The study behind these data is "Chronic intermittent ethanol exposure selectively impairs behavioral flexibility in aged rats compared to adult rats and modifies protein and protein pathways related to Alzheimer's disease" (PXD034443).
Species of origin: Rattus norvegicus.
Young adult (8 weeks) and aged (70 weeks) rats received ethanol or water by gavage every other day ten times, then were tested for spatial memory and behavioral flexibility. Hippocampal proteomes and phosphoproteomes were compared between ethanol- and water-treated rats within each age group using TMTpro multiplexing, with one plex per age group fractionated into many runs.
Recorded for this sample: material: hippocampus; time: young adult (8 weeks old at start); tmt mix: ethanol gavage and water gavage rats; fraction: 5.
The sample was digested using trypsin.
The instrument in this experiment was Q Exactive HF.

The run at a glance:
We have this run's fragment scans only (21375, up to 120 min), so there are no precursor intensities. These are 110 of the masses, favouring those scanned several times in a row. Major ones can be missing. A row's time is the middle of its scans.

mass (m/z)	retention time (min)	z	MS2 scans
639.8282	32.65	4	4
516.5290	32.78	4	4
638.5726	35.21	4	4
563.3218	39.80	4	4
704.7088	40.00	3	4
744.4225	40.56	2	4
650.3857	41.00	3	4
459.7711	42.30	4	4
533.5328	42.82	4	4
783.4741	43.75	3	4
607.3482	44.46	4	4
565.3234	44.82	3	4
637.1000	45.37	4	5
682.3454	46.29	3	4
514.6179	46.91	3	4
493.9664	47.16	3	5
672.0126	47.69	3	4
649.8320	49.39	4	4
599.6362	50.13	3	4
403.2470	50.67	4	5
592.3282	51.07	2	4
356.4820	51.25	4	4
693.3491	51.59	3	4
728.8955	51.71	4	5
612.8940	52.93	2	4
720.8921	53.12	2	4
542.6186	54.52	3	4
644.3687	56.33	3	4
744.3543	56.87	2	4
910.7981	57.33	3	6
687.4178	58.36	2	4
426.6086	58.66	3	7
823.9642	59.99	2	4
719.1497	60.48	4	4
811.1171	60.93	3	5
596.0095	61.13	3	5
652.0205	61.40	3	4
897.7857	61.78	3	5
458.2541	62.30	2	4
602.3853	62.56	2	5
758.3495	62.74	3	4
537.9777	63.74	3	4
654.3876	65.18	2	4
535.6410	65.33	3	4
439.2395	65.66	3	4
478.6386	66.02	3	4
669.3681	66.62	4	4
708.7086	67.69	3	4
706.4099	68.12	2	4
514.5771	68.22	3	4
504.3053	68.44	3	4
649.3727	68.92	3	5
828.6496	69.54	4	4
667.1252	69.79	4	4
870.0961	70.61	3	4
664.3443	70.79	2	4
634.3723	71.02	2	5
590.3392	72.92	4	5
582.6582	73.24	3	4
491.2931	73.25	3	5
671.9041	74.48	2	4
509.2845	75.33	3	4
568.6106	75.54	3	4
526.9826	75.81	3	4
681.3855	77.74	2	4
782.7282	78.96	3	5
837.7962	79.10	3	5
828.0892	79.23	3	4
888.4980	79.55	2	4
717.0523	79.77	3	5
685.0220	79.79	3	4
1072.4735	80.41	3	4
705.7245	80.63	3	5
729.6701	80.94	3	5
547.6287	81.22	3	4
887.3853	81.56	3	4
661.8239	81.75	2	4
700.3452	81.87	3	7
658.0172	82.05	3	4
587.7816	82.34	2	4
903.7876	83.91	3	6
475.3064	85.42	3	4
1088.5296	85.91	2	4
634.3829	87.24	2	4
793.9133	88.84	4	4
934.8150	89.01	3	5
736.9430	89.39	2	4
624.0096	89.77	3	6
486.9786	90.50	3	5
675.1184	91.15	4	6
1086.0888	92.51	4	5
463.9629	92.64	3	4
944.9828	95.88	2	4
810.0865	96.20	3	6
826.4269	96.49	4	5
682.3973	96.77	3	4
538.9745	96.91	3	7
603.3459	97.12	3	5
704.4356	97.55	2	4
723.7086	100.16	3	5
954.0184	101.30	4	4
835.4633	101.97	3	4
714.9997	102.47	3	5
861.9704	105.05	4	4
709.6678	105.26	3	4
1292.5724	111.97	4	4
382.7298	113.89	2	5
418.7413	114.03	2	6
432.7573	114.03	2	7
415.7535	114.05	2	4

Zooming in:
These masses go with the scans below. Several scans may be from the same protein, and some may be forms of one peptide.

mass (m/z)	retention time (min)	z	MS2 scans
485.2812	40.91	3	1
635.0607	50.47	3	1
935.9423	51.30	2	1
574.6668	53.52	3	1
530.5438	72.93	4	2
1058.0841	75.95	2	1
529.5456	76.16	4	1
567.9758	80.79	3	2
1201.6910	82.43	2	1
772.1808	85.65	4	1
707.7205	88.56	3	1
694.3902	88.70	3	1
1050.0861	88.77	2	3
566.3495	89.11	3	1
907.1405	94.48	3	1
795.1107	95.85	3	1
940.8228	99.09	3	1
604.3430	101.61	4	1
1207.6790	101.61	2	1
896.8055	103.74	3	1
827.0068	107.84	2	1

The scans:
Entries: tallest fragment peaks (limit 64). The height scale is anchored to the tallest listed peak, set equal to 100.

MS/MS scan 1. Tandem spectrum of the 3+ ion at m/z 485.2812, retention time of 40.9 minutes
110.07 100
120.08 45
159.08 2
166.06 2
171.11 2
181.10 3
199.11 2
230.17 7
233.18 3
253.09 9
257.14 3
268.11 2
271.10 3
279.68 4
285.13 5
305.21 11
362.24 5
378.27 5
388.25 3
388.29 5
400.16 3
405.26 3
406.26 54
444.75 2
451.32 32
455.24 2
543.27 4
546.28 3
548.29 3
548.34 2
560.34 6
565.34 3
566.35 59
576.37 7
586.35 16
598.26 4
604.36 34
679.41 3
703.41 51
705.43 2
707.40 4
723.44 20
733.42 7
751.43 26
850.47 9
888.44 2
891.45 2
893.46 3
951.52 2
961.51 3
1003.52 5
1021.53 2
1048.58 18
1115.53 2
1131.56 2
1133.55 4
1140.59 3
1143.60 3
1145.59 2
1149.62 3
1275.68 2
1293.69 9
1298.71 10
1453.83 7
Top candidate: [TMTpro]-TPTFHDK[TMTpro]
Estimated confidence: very high
Source protein: Cytochrome c oxidase subunit 7B, mitochondrial (Cox7b, P80431)
Ion assignments: 110.07 is imm. H, 566.35 is y2, 406.26 is b1, 703.41 is y3, 120.08 is imm. F, 604.36 is b3, 451.32 is y1, 751.43 is b4, 723.44 is a4, 1048.58 is y6, 586.35 is b3-H2O, 305.21 is tag ion, 850.47 is y4, 253.09 is internal-HD, 733.42 is b4-H2O, 1453.83 is precursor, 576.37 is a3, 1003.52 is b6, 378.27 is a1, 285.13 is internal-FH, 598.26 is internal-PTFHD, 257.14 is internal-FH-CO, 181.10 is internal-PT-H2O, 400.16 is internal-FHD, 171.11 is internal-PT-CO, 199.11 is internal-PT, 951.52 is y5, 444.75 is b5++, 548.34 is y2-H2O

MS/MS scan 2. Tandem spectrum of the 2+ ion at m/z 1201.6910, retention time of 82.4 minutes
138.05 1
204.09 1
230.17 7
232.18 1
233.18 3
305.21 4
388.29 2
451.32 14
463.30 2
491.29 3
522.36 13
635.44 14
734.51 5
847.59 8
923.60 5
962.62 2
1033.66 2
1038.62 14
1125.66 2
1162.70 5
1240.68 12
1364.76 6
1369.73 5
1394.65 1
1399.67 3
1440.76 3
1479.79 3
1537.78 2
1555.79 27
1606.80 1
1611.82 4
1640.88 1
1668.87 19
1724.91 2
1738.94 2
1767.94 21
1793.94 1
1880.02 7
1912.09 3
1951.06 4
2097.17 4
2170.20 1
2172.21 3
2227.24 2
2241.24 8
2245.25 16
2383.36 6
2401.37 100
Top candidate: [TMTpro]-WK[TMTpro]DSDEADLVLAK[TMTpro]
Estimated confidence: very high
Source protein: Chromobox 3 (Cbx3, Q5RJK5)
Ion assignments: 1555.79 is b8, 1767.94 is b10, 1668.87 is b9, 635.44 is y3, 1038.62 is b3, 451.32 is y1, 522.36 is y2, 1240.68 is b5, 847.59 is y5, 1364.76 is y10, 1369.73 is b6, 923.60 is b2, 734.51 is y4, 1162.70 is y8, 305.21 is tag ion, 1912.09 is y12, 1440.76 is b7, 491.29 is b1, 1479.79 is y11, 962.62 is y6, 1033.66 is y7, 463.30 is a1, 1537.78 is b8-H2O, 1125.66 is b4, 1640.88 is a9

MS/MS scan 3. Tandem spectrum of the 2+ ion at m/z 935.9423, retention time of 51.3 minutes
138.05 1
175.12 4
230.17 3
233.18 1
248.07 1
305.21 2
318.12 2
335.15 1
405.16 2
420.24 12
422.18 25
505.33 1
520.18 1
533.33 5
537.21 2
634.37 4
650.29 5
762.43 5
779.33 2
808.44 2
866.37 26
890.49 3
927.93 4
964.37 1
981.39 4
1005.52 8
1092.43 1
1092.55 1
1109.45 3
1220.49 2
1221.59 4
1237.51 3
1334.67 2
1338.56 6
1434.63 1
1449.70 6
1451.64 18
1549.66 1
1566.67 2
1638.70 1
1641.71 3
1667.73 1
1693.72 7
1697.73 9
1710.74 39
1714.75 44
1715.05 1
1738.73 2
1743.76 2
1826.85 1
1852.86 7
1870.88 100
Top candidate: [TMTpro]-DLTQQDSELDSC[Carbamidomethyl]R
Estimated confidence: very high
Source protein: Centrosomal protein 170B (Cep170b, D4A1G8)
Ion assignments: 1870.88 is precursor, 866.37 is y7, 422.18 is y3, 1451.64 is y12, 420.24 is b1, 1005.52 is b6, 1449.70 is b10, 1338.56 is y11, 650.29 is y5, 533.33 is b2, 762.43 is b4, 175.12 is y1, 634.37 is b3, 981.39 is y8, 1221.59 is b8, 1237.51 is y10, 890.49 is b5, 1109.45 is y9, 318.12 is y2-NH3, 537.21 is y4, 405.16 is y3-NH3, 1334.67 is b9, 1220.49 is y10-NH3, 305.21 is tag ion, 779.33 is y6, 520.18 is y4-NH3, 1092.43 is y9-NH3, 964.37 is y8-NH3, 1434.63 is y12-NH3, 505.33 is a2, 1092.55 is b7, 335.15 is y2, 248.07 is internal-SC[Carbamidomethyl]

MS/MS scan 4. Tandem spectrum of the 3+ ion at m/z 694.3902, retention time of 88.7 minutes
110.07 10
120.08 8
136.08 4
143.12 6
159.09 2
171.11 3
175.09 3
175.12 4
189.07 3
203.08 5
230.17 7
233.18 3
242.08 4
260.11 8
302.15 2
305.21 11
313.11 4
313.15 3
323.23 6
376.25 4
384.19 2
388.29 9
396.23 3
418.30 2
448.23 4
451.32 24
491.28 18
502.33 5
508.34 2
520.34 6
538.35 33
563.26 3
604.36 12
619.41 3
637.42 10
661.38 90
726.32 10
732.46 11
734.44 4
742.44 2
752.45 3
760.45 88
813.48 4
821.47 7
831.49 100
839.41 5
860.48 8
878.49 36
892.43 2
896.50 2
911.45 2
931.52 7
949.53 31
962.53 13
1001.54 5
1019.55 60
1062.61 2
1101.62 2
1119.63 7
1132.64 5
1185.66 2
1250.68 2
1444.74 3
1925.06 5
Top candidate: none found

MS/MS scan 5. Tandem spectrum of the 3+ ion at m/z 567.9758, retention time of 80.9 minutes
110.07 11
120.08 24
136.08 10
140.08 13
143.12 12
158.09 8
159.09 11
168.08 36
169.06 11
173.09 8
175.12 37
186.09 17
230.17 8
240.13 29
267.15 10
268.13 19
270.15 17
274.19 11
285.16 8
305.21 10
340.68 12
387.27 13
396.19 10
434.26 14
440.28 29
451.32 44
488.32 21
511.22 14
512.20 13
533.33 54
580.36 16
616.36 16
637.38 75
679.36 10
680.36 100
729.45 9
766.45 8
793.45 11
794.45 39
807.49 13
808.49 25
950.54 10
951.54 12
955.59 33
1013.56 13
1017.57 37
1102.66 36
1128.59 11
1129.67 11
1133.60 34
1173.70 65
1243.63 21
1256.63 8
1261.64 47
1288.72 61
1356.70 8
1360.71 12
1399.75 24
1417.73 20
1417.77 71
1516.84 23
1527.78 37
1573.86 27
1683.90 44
Top candidate: no reliable match

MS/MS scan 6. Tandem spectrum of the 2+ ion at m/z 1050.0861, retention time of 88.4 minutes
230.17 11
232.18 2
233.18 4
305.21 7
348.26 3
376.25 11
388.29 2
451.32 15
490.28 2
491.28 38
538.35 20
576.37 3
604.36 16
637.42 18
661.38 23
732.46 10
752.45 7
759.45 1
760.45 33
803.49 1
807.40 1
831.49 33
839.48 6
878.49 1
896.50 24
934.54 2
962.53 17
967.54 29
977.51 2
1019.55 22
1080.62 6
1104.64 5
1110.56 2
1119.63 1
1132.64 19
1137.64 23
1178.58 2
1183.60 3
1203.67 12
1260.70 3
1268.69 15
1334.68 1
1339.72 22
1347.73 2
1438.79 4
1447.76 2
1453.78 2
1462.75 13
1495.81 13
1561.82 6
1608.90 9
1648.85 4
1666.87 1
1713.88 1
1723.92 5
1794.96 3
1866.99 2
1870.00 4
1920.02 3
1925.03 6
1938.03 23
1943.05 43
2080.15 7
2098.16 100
Top candidate: [TMTpro]-ADIGVAMGIAGSDVSK[TMTpro]
Estimated confidence: very high
Source protein: Sodium/potassium-transporting ATPase subunit alpha-3 (Atp1a3, P06687)
Ion assignments: 491.28 is b2, 760.45 is b5, 831.49 is b6, 967.54 is y7, 896.50 is y6, 661.38 is b4, 1137.64 is y9, 1339.72 is y11, 1019.55 is b8, 538.35 is y2, 1132.64 is b9, 637.42 is y3, 962.53 is b7, 604.36 is b3, 1268.69 is y10, 451.32 is y1, 1495.81 is y13, 1462.75 is b13, 1203.67 is b10, 376.25 is b1, 732.46 is a5, 1608.90 is y14, 752.45 is y4, 305.21 is tag ion, 839.48 is y5, 1080.62 is y8, 1561.82 is b14, 1723.92 is y15, 1104.64 is a9, 1438.79 is y12, 1648.85 is b15, 348.26 is a1, 1260.70 is b11, 576.37 is a3, 1347.73 is b12, 934.54 is a7, 878.49 is y6-H2O, 803.49 is a6, 1119.63 is y9-H2O

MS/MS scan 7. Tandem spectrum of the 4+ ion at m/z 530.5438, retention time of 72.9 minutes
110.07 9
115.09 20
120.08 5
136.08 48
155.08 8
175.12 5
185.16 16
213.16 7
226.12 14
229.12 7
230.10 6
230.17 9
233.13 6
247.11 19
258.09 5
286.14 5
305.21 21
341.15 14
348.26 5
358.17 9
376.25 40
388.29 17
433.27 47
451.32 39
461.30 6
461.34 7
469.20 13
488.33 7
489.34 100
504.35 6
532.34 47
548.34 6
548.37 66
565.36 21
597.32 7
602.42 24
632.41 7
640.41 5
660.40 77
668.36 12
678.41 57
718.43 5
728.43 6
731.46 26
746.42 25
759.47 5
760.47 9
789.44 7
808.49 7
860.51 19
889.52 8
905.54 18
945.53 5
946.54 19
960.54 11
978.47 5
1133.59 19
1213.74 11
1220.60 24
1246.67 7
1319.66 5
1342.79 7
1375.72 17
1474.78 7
Top candidate: [TMTpro]-ALPC[Carbamidomethyl]PGADQPPYPK[TMTpro]
Estimated confidence: very high
Source protein: G protein-coupled receptor 123 (Predicted), isoform CRA_b (Gpr123_predicted, A6HXC4)
Ion assignments: 489.34 is b2, 548.37 is y2, 136.08 is imm. Y, 376.25 is b1, 451.32 is y1, 746.42 is b4, 305.21 is tag ion, 905.54 is y5, 226.12 is internal-PGA, 341.15 is internal-DQP, 469.20 is internal-PGADQ, 461.34 is a2, 808.49 is y4, 348.26 is a1, 718.43 is a4

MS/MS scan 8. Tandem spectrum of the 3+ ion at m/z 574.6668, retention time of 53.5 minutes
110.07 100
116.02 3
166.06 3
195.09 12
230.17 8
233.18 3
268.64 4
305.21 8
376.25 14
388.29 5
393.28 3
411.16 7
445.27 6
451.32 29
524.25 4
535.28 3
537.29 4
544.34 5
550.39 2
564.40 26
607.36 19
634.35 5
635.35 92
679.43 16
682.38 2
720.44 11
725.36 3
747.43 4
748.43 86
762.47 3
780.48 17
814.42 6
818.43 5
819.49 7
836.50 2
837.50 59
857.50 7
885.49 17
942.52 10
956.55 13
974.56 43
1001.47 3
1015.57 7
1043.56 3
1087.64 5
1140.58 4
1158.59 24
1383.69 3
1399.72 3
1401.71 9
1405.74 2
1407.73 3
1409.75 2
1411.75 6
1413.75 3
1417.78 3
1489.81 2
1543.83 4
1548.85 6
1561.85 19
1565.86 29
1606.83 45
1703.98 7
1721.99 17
Top candidate: [TMTpro]-AC[Carbamidomethyl]VIHGTDLK[TMTpro]
Estimated confidence: very high
Source protein: Sodium/potassium-transporting ATPase subunit alpha-3 (Atp1a3, P06687)
Ion assignments: 110.07 is imm. H, 635.35 is b3, 748.43 is b4, 837.50 is y5, 974.56 is y6, 451.32 is y1, 564.40 is y2, 1158.59 is b8, 607.36 is a3, 780.48 is y4, 1721.99 is precursor, 885.49 is b5, 679.43 is y3, 376.25 is b1, 956.55 is y6-H2O, 195.09 is internal-HG, 720.44 is a4, 942.52 is b6, 305.21 is tag ion, 819.49 is y5-H2O, 411.16 is internal-HGTD, 1015.57 is a7, 857.50 is a5, 1087.64 is y7, 1140.58 is b8-H2O, 762.47 is y4-H2O, 1043.56 is b7

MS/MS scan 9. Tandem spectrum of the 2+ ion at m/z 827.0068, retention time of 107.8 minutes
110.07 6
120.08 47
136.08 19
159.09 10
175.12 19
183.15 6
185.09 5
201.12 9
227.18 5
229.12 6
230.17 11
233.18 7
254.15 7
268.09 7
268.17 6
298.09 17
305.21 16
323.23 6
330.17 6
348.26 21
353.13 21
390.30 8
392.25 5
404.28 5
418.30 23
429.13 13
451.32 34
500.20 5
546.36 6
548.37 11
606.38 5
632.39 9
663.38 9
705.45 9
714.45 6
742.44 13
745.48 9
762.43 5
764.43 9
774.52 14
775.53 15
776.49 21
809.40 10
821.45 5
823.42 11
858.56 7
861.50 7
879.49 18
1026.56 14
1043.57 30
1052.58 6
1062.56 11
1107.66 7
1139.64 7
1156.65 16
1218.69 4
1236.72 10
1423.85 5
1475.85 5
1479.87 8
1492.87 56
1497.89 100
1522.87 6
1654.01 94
Top candidate: [TMTpro]-LQAFDFLLLLR
Estimated confidence: very high
Source protein: Tuberin (Tsc2, P49816)
Ion assignments: 120.08 is imm. F, 418.30 is b1, 175.12 is y1, 879.49 is b5, 305.21 is tag ion, 774.52 is y6, 1026.56 is b6, 390.30 is a1, 1139.64 is b7, 1107.66 is y9, 546.36 is b2, 1218.69 is y10-NH3

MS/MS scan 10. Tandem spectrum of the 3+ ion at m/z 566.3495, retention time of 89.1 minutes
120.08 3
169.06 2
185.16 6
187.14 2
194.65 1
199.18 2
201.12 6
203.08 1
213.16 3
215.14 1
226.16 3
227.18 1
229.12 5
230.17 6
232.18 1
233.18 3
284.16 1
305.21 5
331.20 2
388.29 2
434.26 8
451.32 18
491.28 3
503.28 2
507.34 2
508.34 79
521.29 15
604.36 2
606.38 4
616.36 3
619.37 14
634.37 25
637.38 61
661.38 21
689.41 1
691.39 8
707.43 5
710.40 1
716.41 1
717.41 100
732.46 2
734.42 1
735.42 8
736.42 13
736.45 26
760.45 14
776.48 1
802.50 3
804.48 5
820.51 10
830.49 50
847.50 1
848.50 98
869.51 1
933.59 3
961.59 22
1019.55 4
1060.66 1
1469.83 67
Top candidate: [TMTpro]-ESLTLIVEGK[TMTpro]
Estimated confidence: very high
Source protein: CD166 antigen (Alcam, O35112)
Ion assignments: 717.41 is b4-H2O, 848.50 is b5, 508.34 is y2, 637.38 is y3, 830.49 is b5-H2O, 736.45 is y4, 634.37 is b3, 961.59 is b6, 451.32 is y1, 521.29 is b2, 619.37 is y3-H2O, 820.51 is a5, 735.42 is b4, 434.26 is b1, 201.12 is internal-SL, 185.16 is internal-IV-CO, 229.12 is internal-VE, 305.21 is tag ion, 707.43 is a4, 606.38 is a3, 616.36 is b3-H2O, 933.59 is a6, 213.16 is internal-IV, 226.16 is y1++, 199.18 is internal-LI-CO, 503.28 is b2-H2O, 187.14 is internal-LT-CO, 227.18 is internal-LI, 215.14 is internal-LT, 1060.66 is b7

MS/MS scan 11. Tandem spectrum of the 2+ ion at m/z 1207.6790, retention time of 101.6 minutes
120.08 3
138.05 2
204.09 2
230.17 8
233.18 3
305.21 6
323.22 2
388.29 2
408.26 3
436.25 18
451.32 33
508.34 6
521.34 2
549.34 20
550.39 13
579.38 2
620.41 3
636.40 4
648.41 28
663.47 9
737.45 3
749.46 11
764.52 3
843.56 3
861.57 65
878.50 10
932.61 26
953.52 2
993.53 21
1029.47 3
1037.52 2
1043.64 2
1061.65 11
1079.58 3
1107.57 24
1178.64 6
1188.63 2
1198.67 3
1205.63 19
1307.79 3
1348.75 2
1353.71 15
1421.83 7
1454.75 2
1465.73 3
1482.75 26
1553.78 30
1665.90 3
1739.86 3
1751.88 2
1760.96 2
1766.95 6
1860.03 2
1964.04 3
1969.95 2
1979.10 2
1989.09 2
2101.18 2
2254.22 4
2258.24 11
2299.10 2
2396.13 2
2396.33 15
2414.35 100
Top candidate: [TMTpro]-MLVTEDNVFEAPTLVK[TMTpro]
Estimated confidence: very high
Source protein: CD166 antigen (Alcam, O35112)
Ion assignments: 2414.35 is precursor, 861.57 is y5, 451.32 is y1, 1553.78 is b11, 648.41 is b3, 932.61 is y6, 1482.75 is b10, 1107.57 is b7, 993.53 is b6, 549.34 is b2, 436.25 is b1, 1353.71 is b9, 550.39 is y2, 1061.65 is y7, 749.46 is b4, 878.50 is b5, 663.47 is y3, 1421.83 is y10, 1766.95 is y13, 305.21 is tag ion, 1964.04 is b15, 1307.79 is y9, 620.41 is a3, 1465.73 is b10-NH3, 408.26 is a1, 1198.67 is precursor-H2O++, 120.08 is imm. F, 843.56 is y5-H2O, 1079.58 is a7, 764.52 is y4, 1665.90 is y12, 1454.75 is a10, 521.34 is a2, 1043.64 is y7-H2O, 1188.63 is b8-H2O, 1751.88 is b13, 1979.10 is y15

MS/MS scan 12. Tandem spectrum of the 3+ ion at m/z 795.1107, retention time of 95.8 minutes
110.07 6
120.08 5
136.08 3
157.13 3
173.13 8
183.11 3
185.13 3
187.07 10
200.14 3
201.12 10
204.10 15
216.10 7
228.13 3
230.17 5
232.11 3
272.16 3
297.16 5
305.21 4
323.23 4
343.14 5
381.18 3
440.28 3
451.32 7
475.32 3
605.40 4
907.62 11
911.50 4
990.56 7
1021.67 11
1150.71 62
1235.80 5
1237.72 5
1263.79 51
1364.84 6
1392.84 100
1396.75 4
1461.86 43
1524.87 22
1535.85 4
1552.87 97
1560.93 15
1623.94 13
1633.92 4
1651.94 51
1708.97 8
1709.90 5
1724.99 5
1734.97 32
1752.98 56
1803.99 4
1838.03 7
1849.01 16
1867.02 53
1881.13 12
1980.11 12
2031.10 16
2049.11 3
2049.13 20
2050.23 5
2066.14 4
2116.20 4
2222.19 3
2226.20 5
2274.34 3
Top candidate: [TMTpro]-GIK[TMTpro]NELEC[Carbamidomethyl]VTNISLAN
Estimated confidence: very high
Source protein: Actin-binding protein WASF1 (Wasf1, Q5BJU7)
Ion assignments: 1392.84 is b7, 1552.87 is b8, 1150.71 is b5, 1752.98 is b10, 1867.02 is b11, 1263.79 is b6, 1651.94 is b9, 1734.97 is b10-H2O, 1524.87 is a8, 2049.13 is b13-H2O, 1849.01 is b11-H2O, 204.10 is y2, 1623.94 is a9, 1980.11 is b12, 907.62 is b3, 1021.67 is b4, 201.12 is internal-VT, 187.07 is y2-NH3, 173.13 is internal-VT-CO, 990.56 is b12++, 216.10 is internal-TN, 1364.84 is a7, 1724.99 is a10, 1235.80 is a6, 305.21 is tag ion, 1633.92 is b9-H2O, 1535.85 is b8-NH3, 272.16 is internal-SLA, 475.32 is b2, 185.13 is internal-LA, 183.11 is internal-VT-H2O, 200.14 is internal-NI-CO, 157.13 is internal-LA-CO, 228.13 is internal-NI

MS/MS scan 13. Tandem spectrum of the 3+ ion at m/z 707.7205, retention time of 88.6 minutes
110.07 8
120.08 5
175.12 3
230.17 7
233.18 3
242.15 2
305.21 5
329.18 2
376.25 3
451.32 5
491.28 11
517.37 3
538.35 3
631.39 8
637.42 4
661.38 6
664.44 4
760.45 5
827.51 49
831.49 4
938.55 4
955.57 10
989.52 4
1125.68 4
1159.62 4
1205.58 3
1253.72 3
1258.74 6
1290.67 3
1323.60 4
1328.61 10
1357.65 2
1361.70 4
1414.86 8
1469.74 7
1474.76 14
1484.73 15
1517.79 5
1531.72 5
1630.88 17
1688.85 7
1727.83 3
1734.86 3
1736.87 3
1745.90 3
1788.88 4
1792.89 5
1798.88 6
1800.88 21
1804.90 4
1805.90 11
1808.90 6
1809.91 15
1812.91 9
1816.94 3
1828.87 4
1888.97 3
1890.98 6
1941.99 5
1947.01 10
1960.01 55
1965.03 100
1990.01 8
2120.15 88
Top candidate: [TMTpro]-ADIGVAMGIAGSDVSK[TMTpro] and a sodium ion in place of a proton (+21.982 Da), position not fixed by the fragments
Estimated confidence: low
Source protein: Sodium/potassium-transporting ATPase subunit alpha-3 (Atp1a3, P06687), if the peptide is right
Ion assignments: 1630.88 is y14, 1484.73 is b13, 491.28 is b2, 661.38 is b4, 1517.79 is y13, 451.32 is y1, 760.45 is b5, 305.21 is tag ion, 989.52 is y7, 637.42 is y3, 1361.70 is y11, 1159.62 is y9, 831.49 is b6, 376.25 is b1, 538.35 is y2, 1745.90 is y15, 1290.67 is y10

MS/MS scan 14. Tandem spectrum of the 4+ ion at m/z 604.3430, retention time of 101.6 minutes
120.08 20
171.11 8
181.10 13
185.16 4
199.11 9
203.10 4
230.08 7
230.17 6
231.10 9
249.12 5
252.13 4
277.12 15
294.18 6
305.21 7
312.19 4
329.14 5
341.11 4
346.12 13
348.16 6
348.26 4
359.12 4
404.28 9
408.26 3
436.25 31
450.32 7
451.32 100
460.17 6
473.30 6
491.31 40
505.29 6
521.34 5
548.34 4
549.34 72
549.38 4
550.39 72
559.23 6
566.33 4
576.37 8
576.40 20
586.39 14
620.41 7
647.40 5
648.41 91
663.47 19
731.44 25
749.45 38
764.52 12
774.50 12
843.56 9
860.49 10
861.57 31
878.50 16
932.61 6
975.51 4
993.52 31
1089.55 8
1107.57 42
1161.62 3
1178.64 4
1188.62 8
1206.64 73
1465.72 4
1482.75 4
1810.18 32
The same neutral mass as scan 11, in a different charge state and at about the same time. The peaks in common include scan 11's b7, b10, y1, y2, y3, y4, y5 and y6.
Top candidate: [TMTpro]-MLVTEDNVFEAPTLVK[TMTpro]
Estimated confidence: very high
Source protein: CD166 antigen (Alcam, O35112)
Ion assignments: 451.32 is y1, 648.41 is b3, 1206.64 is b8, 549.34 is b2, 550.39 is y2, 1107.57 is b7, 749.45 is b4, 436.25 is b1, 861.57 is y5, 993.52 is b6, 731.44 is b4-H2O, 120.08 is imm. F, 663.47 is y3, 878.50 is b5, 277.12 is internal-FE, 346.12 is internal-TED, 181.10 is internal-PT-H2O, 764.52 is y4, 860.49 is b5-H2O, 843.56 is y5-H2O, 231.10 is internal-TE, 199.11 is internal-PT, 171.11 is internal-PT-CO, 1188.62 is b8-H2O, 1089.55 is b7-H2O, 620.41 is a3, 230.08 is internal-DN, 305.21 is tag ion, 348.16 is internal-FEA, 460.17 is internal-TEDN, 294.18 is internal-PTL-H2O, 932.61 is y6, 521.34 is a2, 329.14 is internal-DNV, 249.12 is internal-FE-CO, 203.10 is internal-TE-CO, 1482.75 is b10, 1465.72 is b10-NH3, 359.12 is internal-EDN, 312.19 is internal-PTL, 975.51 is b6-H2O, 341.11 is internal-EDN-H2O, 1178.64 is a8, 408.26 is a1

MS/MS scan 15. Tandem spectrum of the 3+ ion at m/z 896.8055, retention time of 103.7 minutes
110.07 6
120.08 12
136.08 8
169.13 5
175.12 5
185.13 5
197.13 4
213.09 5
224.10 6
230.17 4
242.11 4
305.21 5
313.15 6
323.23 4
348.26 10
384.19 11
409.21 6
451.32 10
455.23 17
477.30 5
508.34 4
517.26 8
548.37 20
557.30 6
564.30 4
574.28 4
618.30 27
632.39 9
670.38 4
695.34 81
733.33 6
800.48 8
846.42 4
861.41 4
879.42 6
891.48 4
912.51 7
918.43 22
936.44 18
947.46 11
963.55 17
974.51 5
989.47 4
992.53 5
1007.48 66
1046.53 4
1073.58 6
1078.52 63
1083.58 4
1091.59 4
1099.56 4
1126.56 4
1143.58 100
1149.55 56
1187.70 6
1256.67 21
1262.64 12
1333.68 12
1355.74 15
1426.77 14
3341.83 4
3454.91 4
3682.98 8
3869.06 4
Top candidate: [TMTpro]-N[Deamidated]SGMPSGAAAIAVLPVTLDTPMNR
Estimated confidence: high
Source protein: Dihydropteridine reductase (Qdpr, P11348)
Ion assignments: 1143.58 is y10, 695.34 is b4, 1007.48 is b8, 1078.52 is b9, 1149.55 is b10, 618.30 is y5, 918.43 is b7-H2O, 1256.67 is y11, 936.44 is b7, 455.23 is internal-PSGAAA, 1355.74 is y12, 1426.77 is y13, 1333.68 is b12, 1262.64 is b11, 947.46 is y8, 384.19 is internal-PSGAA, 517.26 is y4, 224.10 is internal-PSG-H2O, 313.15 is internal-PSGA, 879.42 is b6, 733.33 is y6, 169.13 is internal-PV-CO, 175.12 is y1, 185.13 is internal-AI, 305.21 is tag ion, 564.30 is b3, 989.47 is b8-H2O, 861.41 is b6-H2O, 1046.53 is y9, 846.42 is y7, 1126.56 is y10-NH3, 197.13 is internal-PV, 242.11 is internal-PSG

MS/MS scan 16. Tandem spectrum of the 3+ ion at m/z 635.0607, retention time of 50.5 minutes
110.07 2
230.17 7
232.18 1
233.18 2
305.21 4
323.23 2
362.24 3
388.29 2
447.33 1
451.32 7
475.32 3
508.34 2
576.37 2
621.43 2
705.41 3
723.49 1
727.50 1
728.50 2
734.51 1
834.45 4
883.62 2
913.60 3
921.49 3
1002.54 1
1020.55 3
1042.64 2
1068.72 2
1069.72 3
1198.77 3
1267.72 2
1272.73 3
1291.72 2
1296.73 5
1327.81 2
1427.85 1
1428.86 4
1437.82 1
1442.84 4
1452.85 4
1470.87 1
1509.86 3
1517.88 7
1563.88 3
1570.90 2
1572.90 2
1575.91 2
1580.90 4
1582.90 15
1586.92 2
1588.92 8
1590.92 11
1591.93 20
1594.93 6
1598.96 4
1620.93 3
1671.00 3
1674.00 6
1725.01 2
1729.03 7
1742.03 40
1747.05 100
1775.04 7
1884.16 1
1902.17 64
Top candidate: [TMTpro]-GITEESVK[TMTpro]K[TMTpro]
Estimated confidence: high
Source protein: Apoptotic chromatin condensation inducer in the nucleus (Acin1, E9PST5)
Ion assignments: 451.32 is y1, 834.45 is b5, 1452.85 is b8, 1428.86 is y7, 305.21 is tag ion, 921.49 is b6, 705.41 is b4, 475.32 is b2, 1020.55 is b7, 1198.77 is y5, 362.24 is b1, 1069.72 is y4, 883.62 is y2, 1327.81 is y6, 576.37 is b3, 447.33 is a2, 1002.54 is b7-H2O

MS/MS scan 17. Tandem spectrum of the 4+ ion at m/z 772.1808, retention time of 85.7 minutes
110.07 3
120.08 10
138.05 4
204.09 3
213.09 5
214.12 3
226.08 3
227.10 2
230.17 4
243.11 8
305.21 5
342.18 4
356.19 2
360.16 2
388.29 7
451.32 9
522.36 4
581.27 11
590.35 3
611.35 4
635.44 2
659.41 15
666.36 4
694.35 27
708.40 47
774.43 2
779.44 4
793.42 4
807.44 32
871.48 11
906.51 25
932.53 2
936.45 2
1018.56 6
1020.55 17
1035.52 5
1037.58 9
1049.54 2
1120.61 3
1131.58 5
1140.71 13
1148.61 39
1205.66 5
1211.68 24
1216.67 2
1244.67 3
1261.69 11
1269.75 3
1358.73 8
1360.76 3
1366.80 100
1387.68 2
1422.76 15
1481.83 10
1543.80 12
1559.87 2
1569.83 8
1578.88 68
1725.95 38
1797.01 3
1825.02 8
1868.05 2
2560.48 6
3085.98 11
Top candidate: IDTHNIIVNQLVFPDPEK[TMTpro]PC[Carbamidomethyl]K[TMTpro]
Estimated confidence: very high
Source protein: ATPase Get3 (Get3, G3V9T7)
Ion assignments: 1366.80 is y6, 1578.88 is y8, 708.40 is y3, 1148.61 is b10, 1725.95 is y9, 807.44 is b7, 694.35 is b6, 906.51 is b8, 1020.55 is b9, 659.41 is internal-PEK[TMTpro], 1140.71 is y4, 1261.69 is b11, 581.27 is b5, 871.48 is internal-PDPEK[TMTpro], 1481.83 is y7, 120.08 is imm. F, 451.32 is y1, 1825.02 is y10, 243.11 is internal-NQ, 305.21 is tag ion, 1131.58 is b10-NH3, 213.09 is internal-PD, 666.36 is a6, 779.44 is a7, 342.18 is internal-VNQ, 611.35 is y2, 1120.61 is a10, 1244.67 is b11-NH3, 1360.76 is b12, 214.12 is internal-VN, 1269.75 is y5, 110.07 is imm. H, 356.19 is internal-NQL, 227.10 is internal-PE, 774.43 is internal-DPEK[TMTpro], 360.16 is internal-FPD

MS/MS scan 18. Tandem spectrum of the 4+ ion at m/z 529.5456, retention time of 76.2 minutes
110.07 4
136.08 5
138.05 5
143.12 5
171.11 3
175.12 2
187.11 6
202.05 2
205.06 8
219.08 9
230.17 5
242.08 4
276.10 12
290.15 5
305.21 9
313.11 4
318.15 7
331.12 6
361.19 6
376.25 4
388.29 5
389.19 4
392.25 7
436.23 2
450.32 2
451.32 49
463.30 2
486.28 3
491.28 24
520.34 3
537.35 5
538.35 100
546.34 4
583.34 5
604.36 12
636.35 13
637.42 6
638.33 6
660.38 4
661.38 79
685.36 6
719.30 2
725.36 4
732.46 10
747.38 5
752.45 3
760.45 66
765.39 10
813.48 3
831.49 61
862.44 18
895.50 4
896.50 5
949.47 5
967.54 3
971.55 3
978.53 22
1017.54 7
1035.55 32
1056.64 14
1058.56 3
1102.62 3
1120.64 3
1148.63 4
Against scan 6, the neutral mass is about 16.00 Da heavier. The peaks in common include scan 6's b5, b6, y1, y2, y3, y4, y6 and y7. Moved by the same mass: scan 6's b7 to 978.53, b8 to 1035.55, b9 to 1148.63.
Top candidate: [TMTpro]-ADIGVAM[Oxidation]GIAGSDVSK[TMTpro]
Estimated confidence: very high
Source protein: Sodium/potassium-transporting ATPase subunit alpha-3 (Atp1a3, P06687)
Ion assignments: 538.35 is y2, 661.38 is b4, 760.45 is b5, 831.49 is b6, 451.32 is y1, 1035.55 is b8, 491.28 is b2, 978.53 is b7, 276.10 is internal-AM[Oxidation]G, 604.36 is b3, 732.46 is a5, 305.21 is tag ion, 219.08 is internal-AM[Oxidation], 205.06 is internal-M[Oxidation]G, 1017.54 is b8-H2O, 318.15 is internal-VAM[Oxidation], 331.12 is internal-AGSD, 637.42 is y3, 187.11 is internal-VS, 143.12 is internal-IG-CO, 896.50 is y6, 389.19 is internal-AM[Oxidation]GI, 1148.63 is b9, 376.25 is b1, 967.54 is y7, 1120.64 is a9, 813.48 is b6-H2O, 971.55 is b8-CH4SO, 171.11 is internal-IG, 520.34 is y2-H2O, 752.45 is y4

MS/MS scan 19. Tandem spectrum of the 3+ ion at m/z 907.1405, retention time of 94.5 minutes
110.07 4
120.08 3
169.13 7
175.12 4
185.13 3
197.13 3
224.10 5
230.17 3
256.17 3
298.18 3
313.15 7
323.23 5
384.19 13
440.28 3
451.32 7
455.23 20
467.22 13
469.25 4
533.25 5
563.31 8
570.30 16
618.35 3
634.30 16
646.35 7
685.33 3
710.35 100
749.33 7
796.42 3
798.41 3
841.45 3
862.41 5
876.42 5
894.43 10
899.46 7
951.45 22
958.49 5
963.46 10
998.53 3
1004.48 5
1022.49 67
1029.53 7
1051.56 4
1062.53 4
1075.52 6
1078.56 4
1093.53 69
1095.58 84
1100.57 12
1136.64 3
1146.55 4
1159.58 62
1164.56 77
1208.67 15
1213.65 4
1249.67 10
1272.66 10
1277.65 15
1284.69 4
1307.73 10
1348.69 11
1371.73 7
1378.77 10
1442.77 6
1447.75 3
Top candidate: [TMTpro]-NSGM[Oxidation]PSGAAAIAVLPVTLDTPM[Oxidation]NR
Estimated confidence: very high
Source protein: Dihydropteridine reductase (Qdpr, P11348)
Ion assignments: 710.35 is b4, 1095.58 is y10-CH4SO, 1164.56 is b10, 1093.53 is b9, 1022.49 is b8, 1159.58 is y10, 951.45 is b7, 455.23 is internal-PSGAAA, 570.30 is y5-CH4SO, 634.30 is y5, 1208.67 is y11-CH4SO, 1277.65 is b11, 384.19 is internal-PSGAA, 1100.57 is b10-CH4SO, 1348.69 is b12, 963.46 is y8, 1307.73 is y12-CH4SO, 1378.77 is y13-CH4SO, 1272.66 is y11, 894.43 is b6, 563.31 is b3, 646.35 is b4-CH4SO, 1029.53 is b9-CH4SO, 313.15 is internal-PSGA, 899.46 is y8-CH4SO, 749.33 is y6, 1371.73 is y12, 169.13 is internal-PV-CO, 1442.77 is y13, 1075.52 is b9-H2O, 1004.48 is b8-H2O, 958.49 is b8-CH4SO, 876.42 is b6-H2O, 533.25 is y4, 862.41 is y7, 1062.53 is y9, 469.25 is y4-CH4SO, 1146.55 is b10-H2O, 175.12 is y1, 1284.69 is b12-CH4SO, 1213.65 is b11-CH4SO, 197.13 is internal-PV, 1447.75 is b13, 998.53 is y9-CH4SO, 685.33 is y6-CH4SO, 298.18 is internal-PVT, 798.41 is y7-CH4SO, 185.13 is internal-AI, 256.17 is internal-AAI

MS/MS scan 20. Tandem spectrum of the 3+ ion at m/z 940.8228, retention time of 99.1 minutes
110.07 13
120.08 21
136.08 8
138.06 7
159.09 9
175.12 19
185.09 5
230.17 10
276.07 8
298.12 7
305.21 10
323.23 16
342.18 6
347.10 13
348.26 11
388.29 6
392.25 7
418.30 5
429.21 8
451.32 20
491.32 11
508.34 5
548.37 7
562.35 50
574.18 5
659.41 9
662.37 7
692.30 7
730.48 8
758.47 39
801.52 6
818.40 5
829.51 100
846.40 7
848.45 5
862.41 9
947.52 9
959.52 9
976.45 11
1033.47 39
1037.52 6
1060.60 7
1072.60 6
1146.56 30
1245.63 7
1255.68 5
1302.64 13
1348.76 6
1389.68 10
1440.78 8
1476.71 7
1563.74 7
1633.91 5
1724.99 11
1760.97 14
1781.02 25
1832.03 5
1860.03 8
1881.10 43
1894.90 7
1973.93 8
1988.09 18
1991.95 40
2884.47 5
Top candidate: [TMTpro]-SVAPVAPPFSSSSGVLGNGLC[Carbamidomethyl]ELDR
Estimated confidence: very high
Source protein: Transforming growth factor beta-1-induced transcript 1 protein (Tgfb1i1, Q99PD6)
Ion assignments: 829.51 is b6, 562.35 is b3, 1991.95 is y19, 1033.47 is y9, 758.47 is b5, 1146.56 is y10, 120.08 is imm. F, 175.12 is y1, 1302.64 is y12, 491.32 is b2, 976.45 is y8, 305.21 is tag ion, 1389.68 is y13, 659.41 is b4, 862.41 is y7, 730.48 is a5, 1973.93 is y19-H2O, 429.21 is internal-PPFS, 392.25 is b1, 1245.63 is y11, 1476.71 is y14, 692.30 is y5, 1894.90 is y18, 1563.74 is y15, 342.18 is internal-PPF, 801.52 is a6

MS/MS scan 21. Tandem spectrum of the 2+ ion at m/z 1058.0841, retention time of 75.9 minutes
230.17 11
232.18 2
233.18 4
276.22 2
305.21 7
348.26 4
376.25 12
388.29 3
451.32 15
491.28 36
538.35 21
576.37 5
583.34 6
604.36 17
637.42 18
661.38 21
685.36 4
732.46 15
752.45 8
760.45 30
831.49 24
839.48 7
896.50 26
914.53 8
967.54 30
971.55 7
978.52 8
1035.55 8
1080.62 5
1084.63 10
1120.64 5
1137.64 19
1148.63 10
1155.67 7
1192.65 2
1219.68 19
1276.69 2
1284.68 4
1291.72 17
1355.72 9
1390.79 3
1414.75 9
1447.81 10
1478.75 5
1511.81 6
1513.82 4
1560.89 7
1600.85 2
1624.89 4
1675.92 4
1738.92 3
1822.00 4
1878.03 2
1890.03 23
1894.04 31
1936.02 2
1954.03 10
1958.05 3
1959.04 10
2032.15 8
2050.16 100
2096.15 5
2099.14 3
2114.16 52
The same neutral mass as scan 18, at another charge and at about the same time. Recurring here: that scan's b8, b9, y1, y2, y3, y4, y6 and y7.
Top candidate: [TMTpro]-ADIGVAM[Oxidation]GIAGSDVSK[TMTpro]
Estimated confidence: very high
Source protein: Sodium/potassium-transporting ATPase subunit alpha-3 (Atp1a3, P06687)
Ion assignments: 491.28 is b2, 760.45 is b5, 967.54 is y7, 896.50 is y6, 831.49 is b6, 661.38 is b4, 538.35 is y2, 1137.64 is y9, 1219.68 is b10, 637.42 is y3, 604.36 is b3, 1291.72 is y11-CH4SO, 732.46 is a5, 451.32 is y1, 376.25 is b1, 1148.63 is b9, 1084.63 is b9-CH4SO, 1447.81 is y13-CH4SO, 1414.75 is b13-CH4SO, 1355.72 is y11, 752.45 is y4, 978.52 is b7, 914.53 is b7-CH4SO, 1035.55 is b8, 971.55 is b8-CH4SO, 1155.67 is b10-CH4SO, 305.21 is tag ion, 839.48 is y5, 1560.89 is y14-CH4SO, 1511.81 is y13, 1478.75 is b13, 1120.64 is a9, 576.37 is a3, 1080.62 is y8, 1624.89 is y14, 1284.68 is y10, 1675.92 is y15-CH4SO, 348.26 is a1, 1513.82 is b14-CH4SO, 1390.79 is y12-CH4SO, 1600.85 is b15-CH4SO, 1276.69 is b11

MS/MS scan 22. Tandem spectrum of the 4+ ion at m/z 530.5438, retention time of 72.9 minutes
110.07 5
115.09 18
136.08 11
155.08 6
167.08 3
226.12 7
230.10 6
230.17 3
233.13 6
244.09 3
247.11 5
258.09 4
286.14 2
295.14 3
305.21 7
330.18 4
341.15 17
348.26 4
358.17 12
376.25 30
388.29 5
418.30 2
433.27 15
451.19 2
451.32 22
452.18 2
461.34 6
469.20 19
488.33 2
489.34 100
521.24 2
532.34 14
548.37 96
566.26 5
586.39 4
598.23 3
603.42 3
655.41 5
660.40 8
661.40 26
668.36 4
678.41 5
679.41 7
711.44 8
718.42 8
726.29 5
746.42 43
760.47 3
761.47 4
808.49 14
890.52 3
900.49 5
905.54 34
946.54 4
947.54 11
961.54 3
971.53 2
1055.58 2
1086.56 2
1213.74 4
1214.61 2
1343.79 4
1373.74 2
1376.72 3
Same precursor as scan 7 and at about the same time. The peaks in common include scan 7's b1, b2, b4, y1, y2, y4 and y5.
Top candidate: [TMTpro]-ALPC[Carbamidomethyl]PGADQPPYPK[TMTpro]
Estimated confidence: very high
Source protein: G protein-coupled receptor 123 (Predicted), isoform CRA_b (Gpr123_predicted, A6HXC4)
Ion assignments: 489.34 is b2, 548.37 is y2, 746.42 is b4, 905.54 is y5, 376.25 is b1, 451.32 is y1, 469.20 is internal-PGADQ, 341.15 is internal-DQP, 808.49 is y4, 358.17 is internal-PPY, 136.08 is imm. Y, 718.42 is a4, 711.44 is y3, 226.12 is internal-QP, 305.21 is tag ion, 155.08 is internal-PG, 230.10 is internal-PC[Carbamidomethyl]-CO, 461.34 is a2, 566.26 is internal-PGADQP, 900.49 is b6, 586.39 is b3, 258.09 is internal-PC[Carbamidomethyl], 348.26 is a1, 244.09 is internal-DQ, 598.23 is internal-PC[Carbamidomethyl]PGAD, 971.53 is b7, 1373.74 is y10, 1086.56 is b8, 1214.61 is b9

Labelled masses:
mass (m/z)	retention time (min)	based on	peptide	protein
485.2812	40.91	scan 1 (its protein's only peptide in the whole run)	[TMTpro]-TPTFHDK[TMTpro]	Cox7b (rests on one peptide)
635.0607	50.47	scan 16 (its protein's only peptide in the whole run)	[TMTpro]-GITEESVK[TMTpro]K[TMTpro]	Acin1 (rests on one peptide)
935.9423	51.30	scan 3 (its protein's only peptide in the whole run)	[TMTpro]-DLTQQDSELDSC[Carbamidomethyl]R	Cep170b (rests on one peptide)
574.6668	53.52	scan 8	[TMTpro]-AC[Carbamidomethyl]VIHGTDLK[TMTpro]	Atp1a3
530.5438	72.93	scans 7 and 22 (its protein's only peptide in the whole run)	[TMTpro]-ALPC[Carbamidomethyl]PGADQPPYPK[TMTpro]	G protein-coupled receptor 123 (Predicted), isoform CRA_b (A6HXC4) (rests on one peptide)
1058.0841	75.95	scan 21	[TMTpro]-ADIGVAM[Oxidation]GIAGSDVSK[TMTpro]	Atp1a3
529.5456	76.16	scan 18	[TMTpro]-ADIGVAM[Oxidation]GIAGSDVSK[TMTpro]	Atp1a3
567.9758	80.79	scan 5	unknown	-
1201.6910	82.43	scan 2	[TMTpro]-WK[TMTpro]DSDEADLVLAK[TMTpro]	Cbx3
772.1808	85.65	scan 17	IDTHNIIVNQLVFPDPEK[TMTpro]PC[Carbamidomethyl]K[TMTpro]	Get3
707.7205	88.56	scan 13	[TMTpro]-ADIGVAMGIAGSDVSK[TMTpro], carrying a sodium ion in place of a proton (+21.982 Da) at an undetermined site (only a guess)	Atp1a3, if the peptide is right
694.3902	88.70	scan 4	unknown	-
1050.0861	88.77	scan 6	[TMTpro]-ADIGVAMGIAGSDVSK[TMTpro]	Atp1a3
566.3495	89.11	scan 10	[TMTpro]-ESLTLIVEGK[TMTpro]	Alcam
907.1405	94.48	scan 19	[TMTpro]-NSGM[Oxidation]PSGAAAIAVLPVTLDTPM[Oxidation]NR	Qdpr
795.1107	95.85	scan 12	[TMTpro]-GIK[TMTpro]NELEC[Carbamidomethyl]VTNISLAN	Wasf1
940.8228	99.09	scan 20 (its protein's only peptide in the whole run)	[TMTpro]-SVAPVAPPFSSSSGVLGNGLC[Carbamidomethyl]ELDR	Tgfb1i1 (rests on one peptide)
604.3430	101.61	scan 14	[TMTpro]-MLVTEDNVFEAPTLVK[TMTpro]	Alcam
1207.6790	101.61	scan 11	[TMTpro]-MLVTEDNVFEAPTLVK[TMTpro]	Alcam
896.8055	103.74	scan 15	[TMTpro]-N[Deamidated]SGMPSGAAAIAVLPVTLDTPMNR	Qdpr
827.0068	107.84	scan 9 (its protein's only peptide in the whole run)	[TMTpro]-LQAFDFLLLLR	Tsc2 (rests on one peptide)

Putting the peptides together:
- Scans 6, 8, 18 and 21: 2 peptides of Sodium/potassium-transporting ATPase subunit alpha-3 (Atp1a3, P06687). These scans cover residues 652-661 and 718-733 of its 1013 residues. Scan 13 may belong here too.
- Scans 10, 11 and 14: 2 peptides of CD166 antigen (Alcam, O35112). These scans cover residues 114-129 and 406-415 of its 583 residues.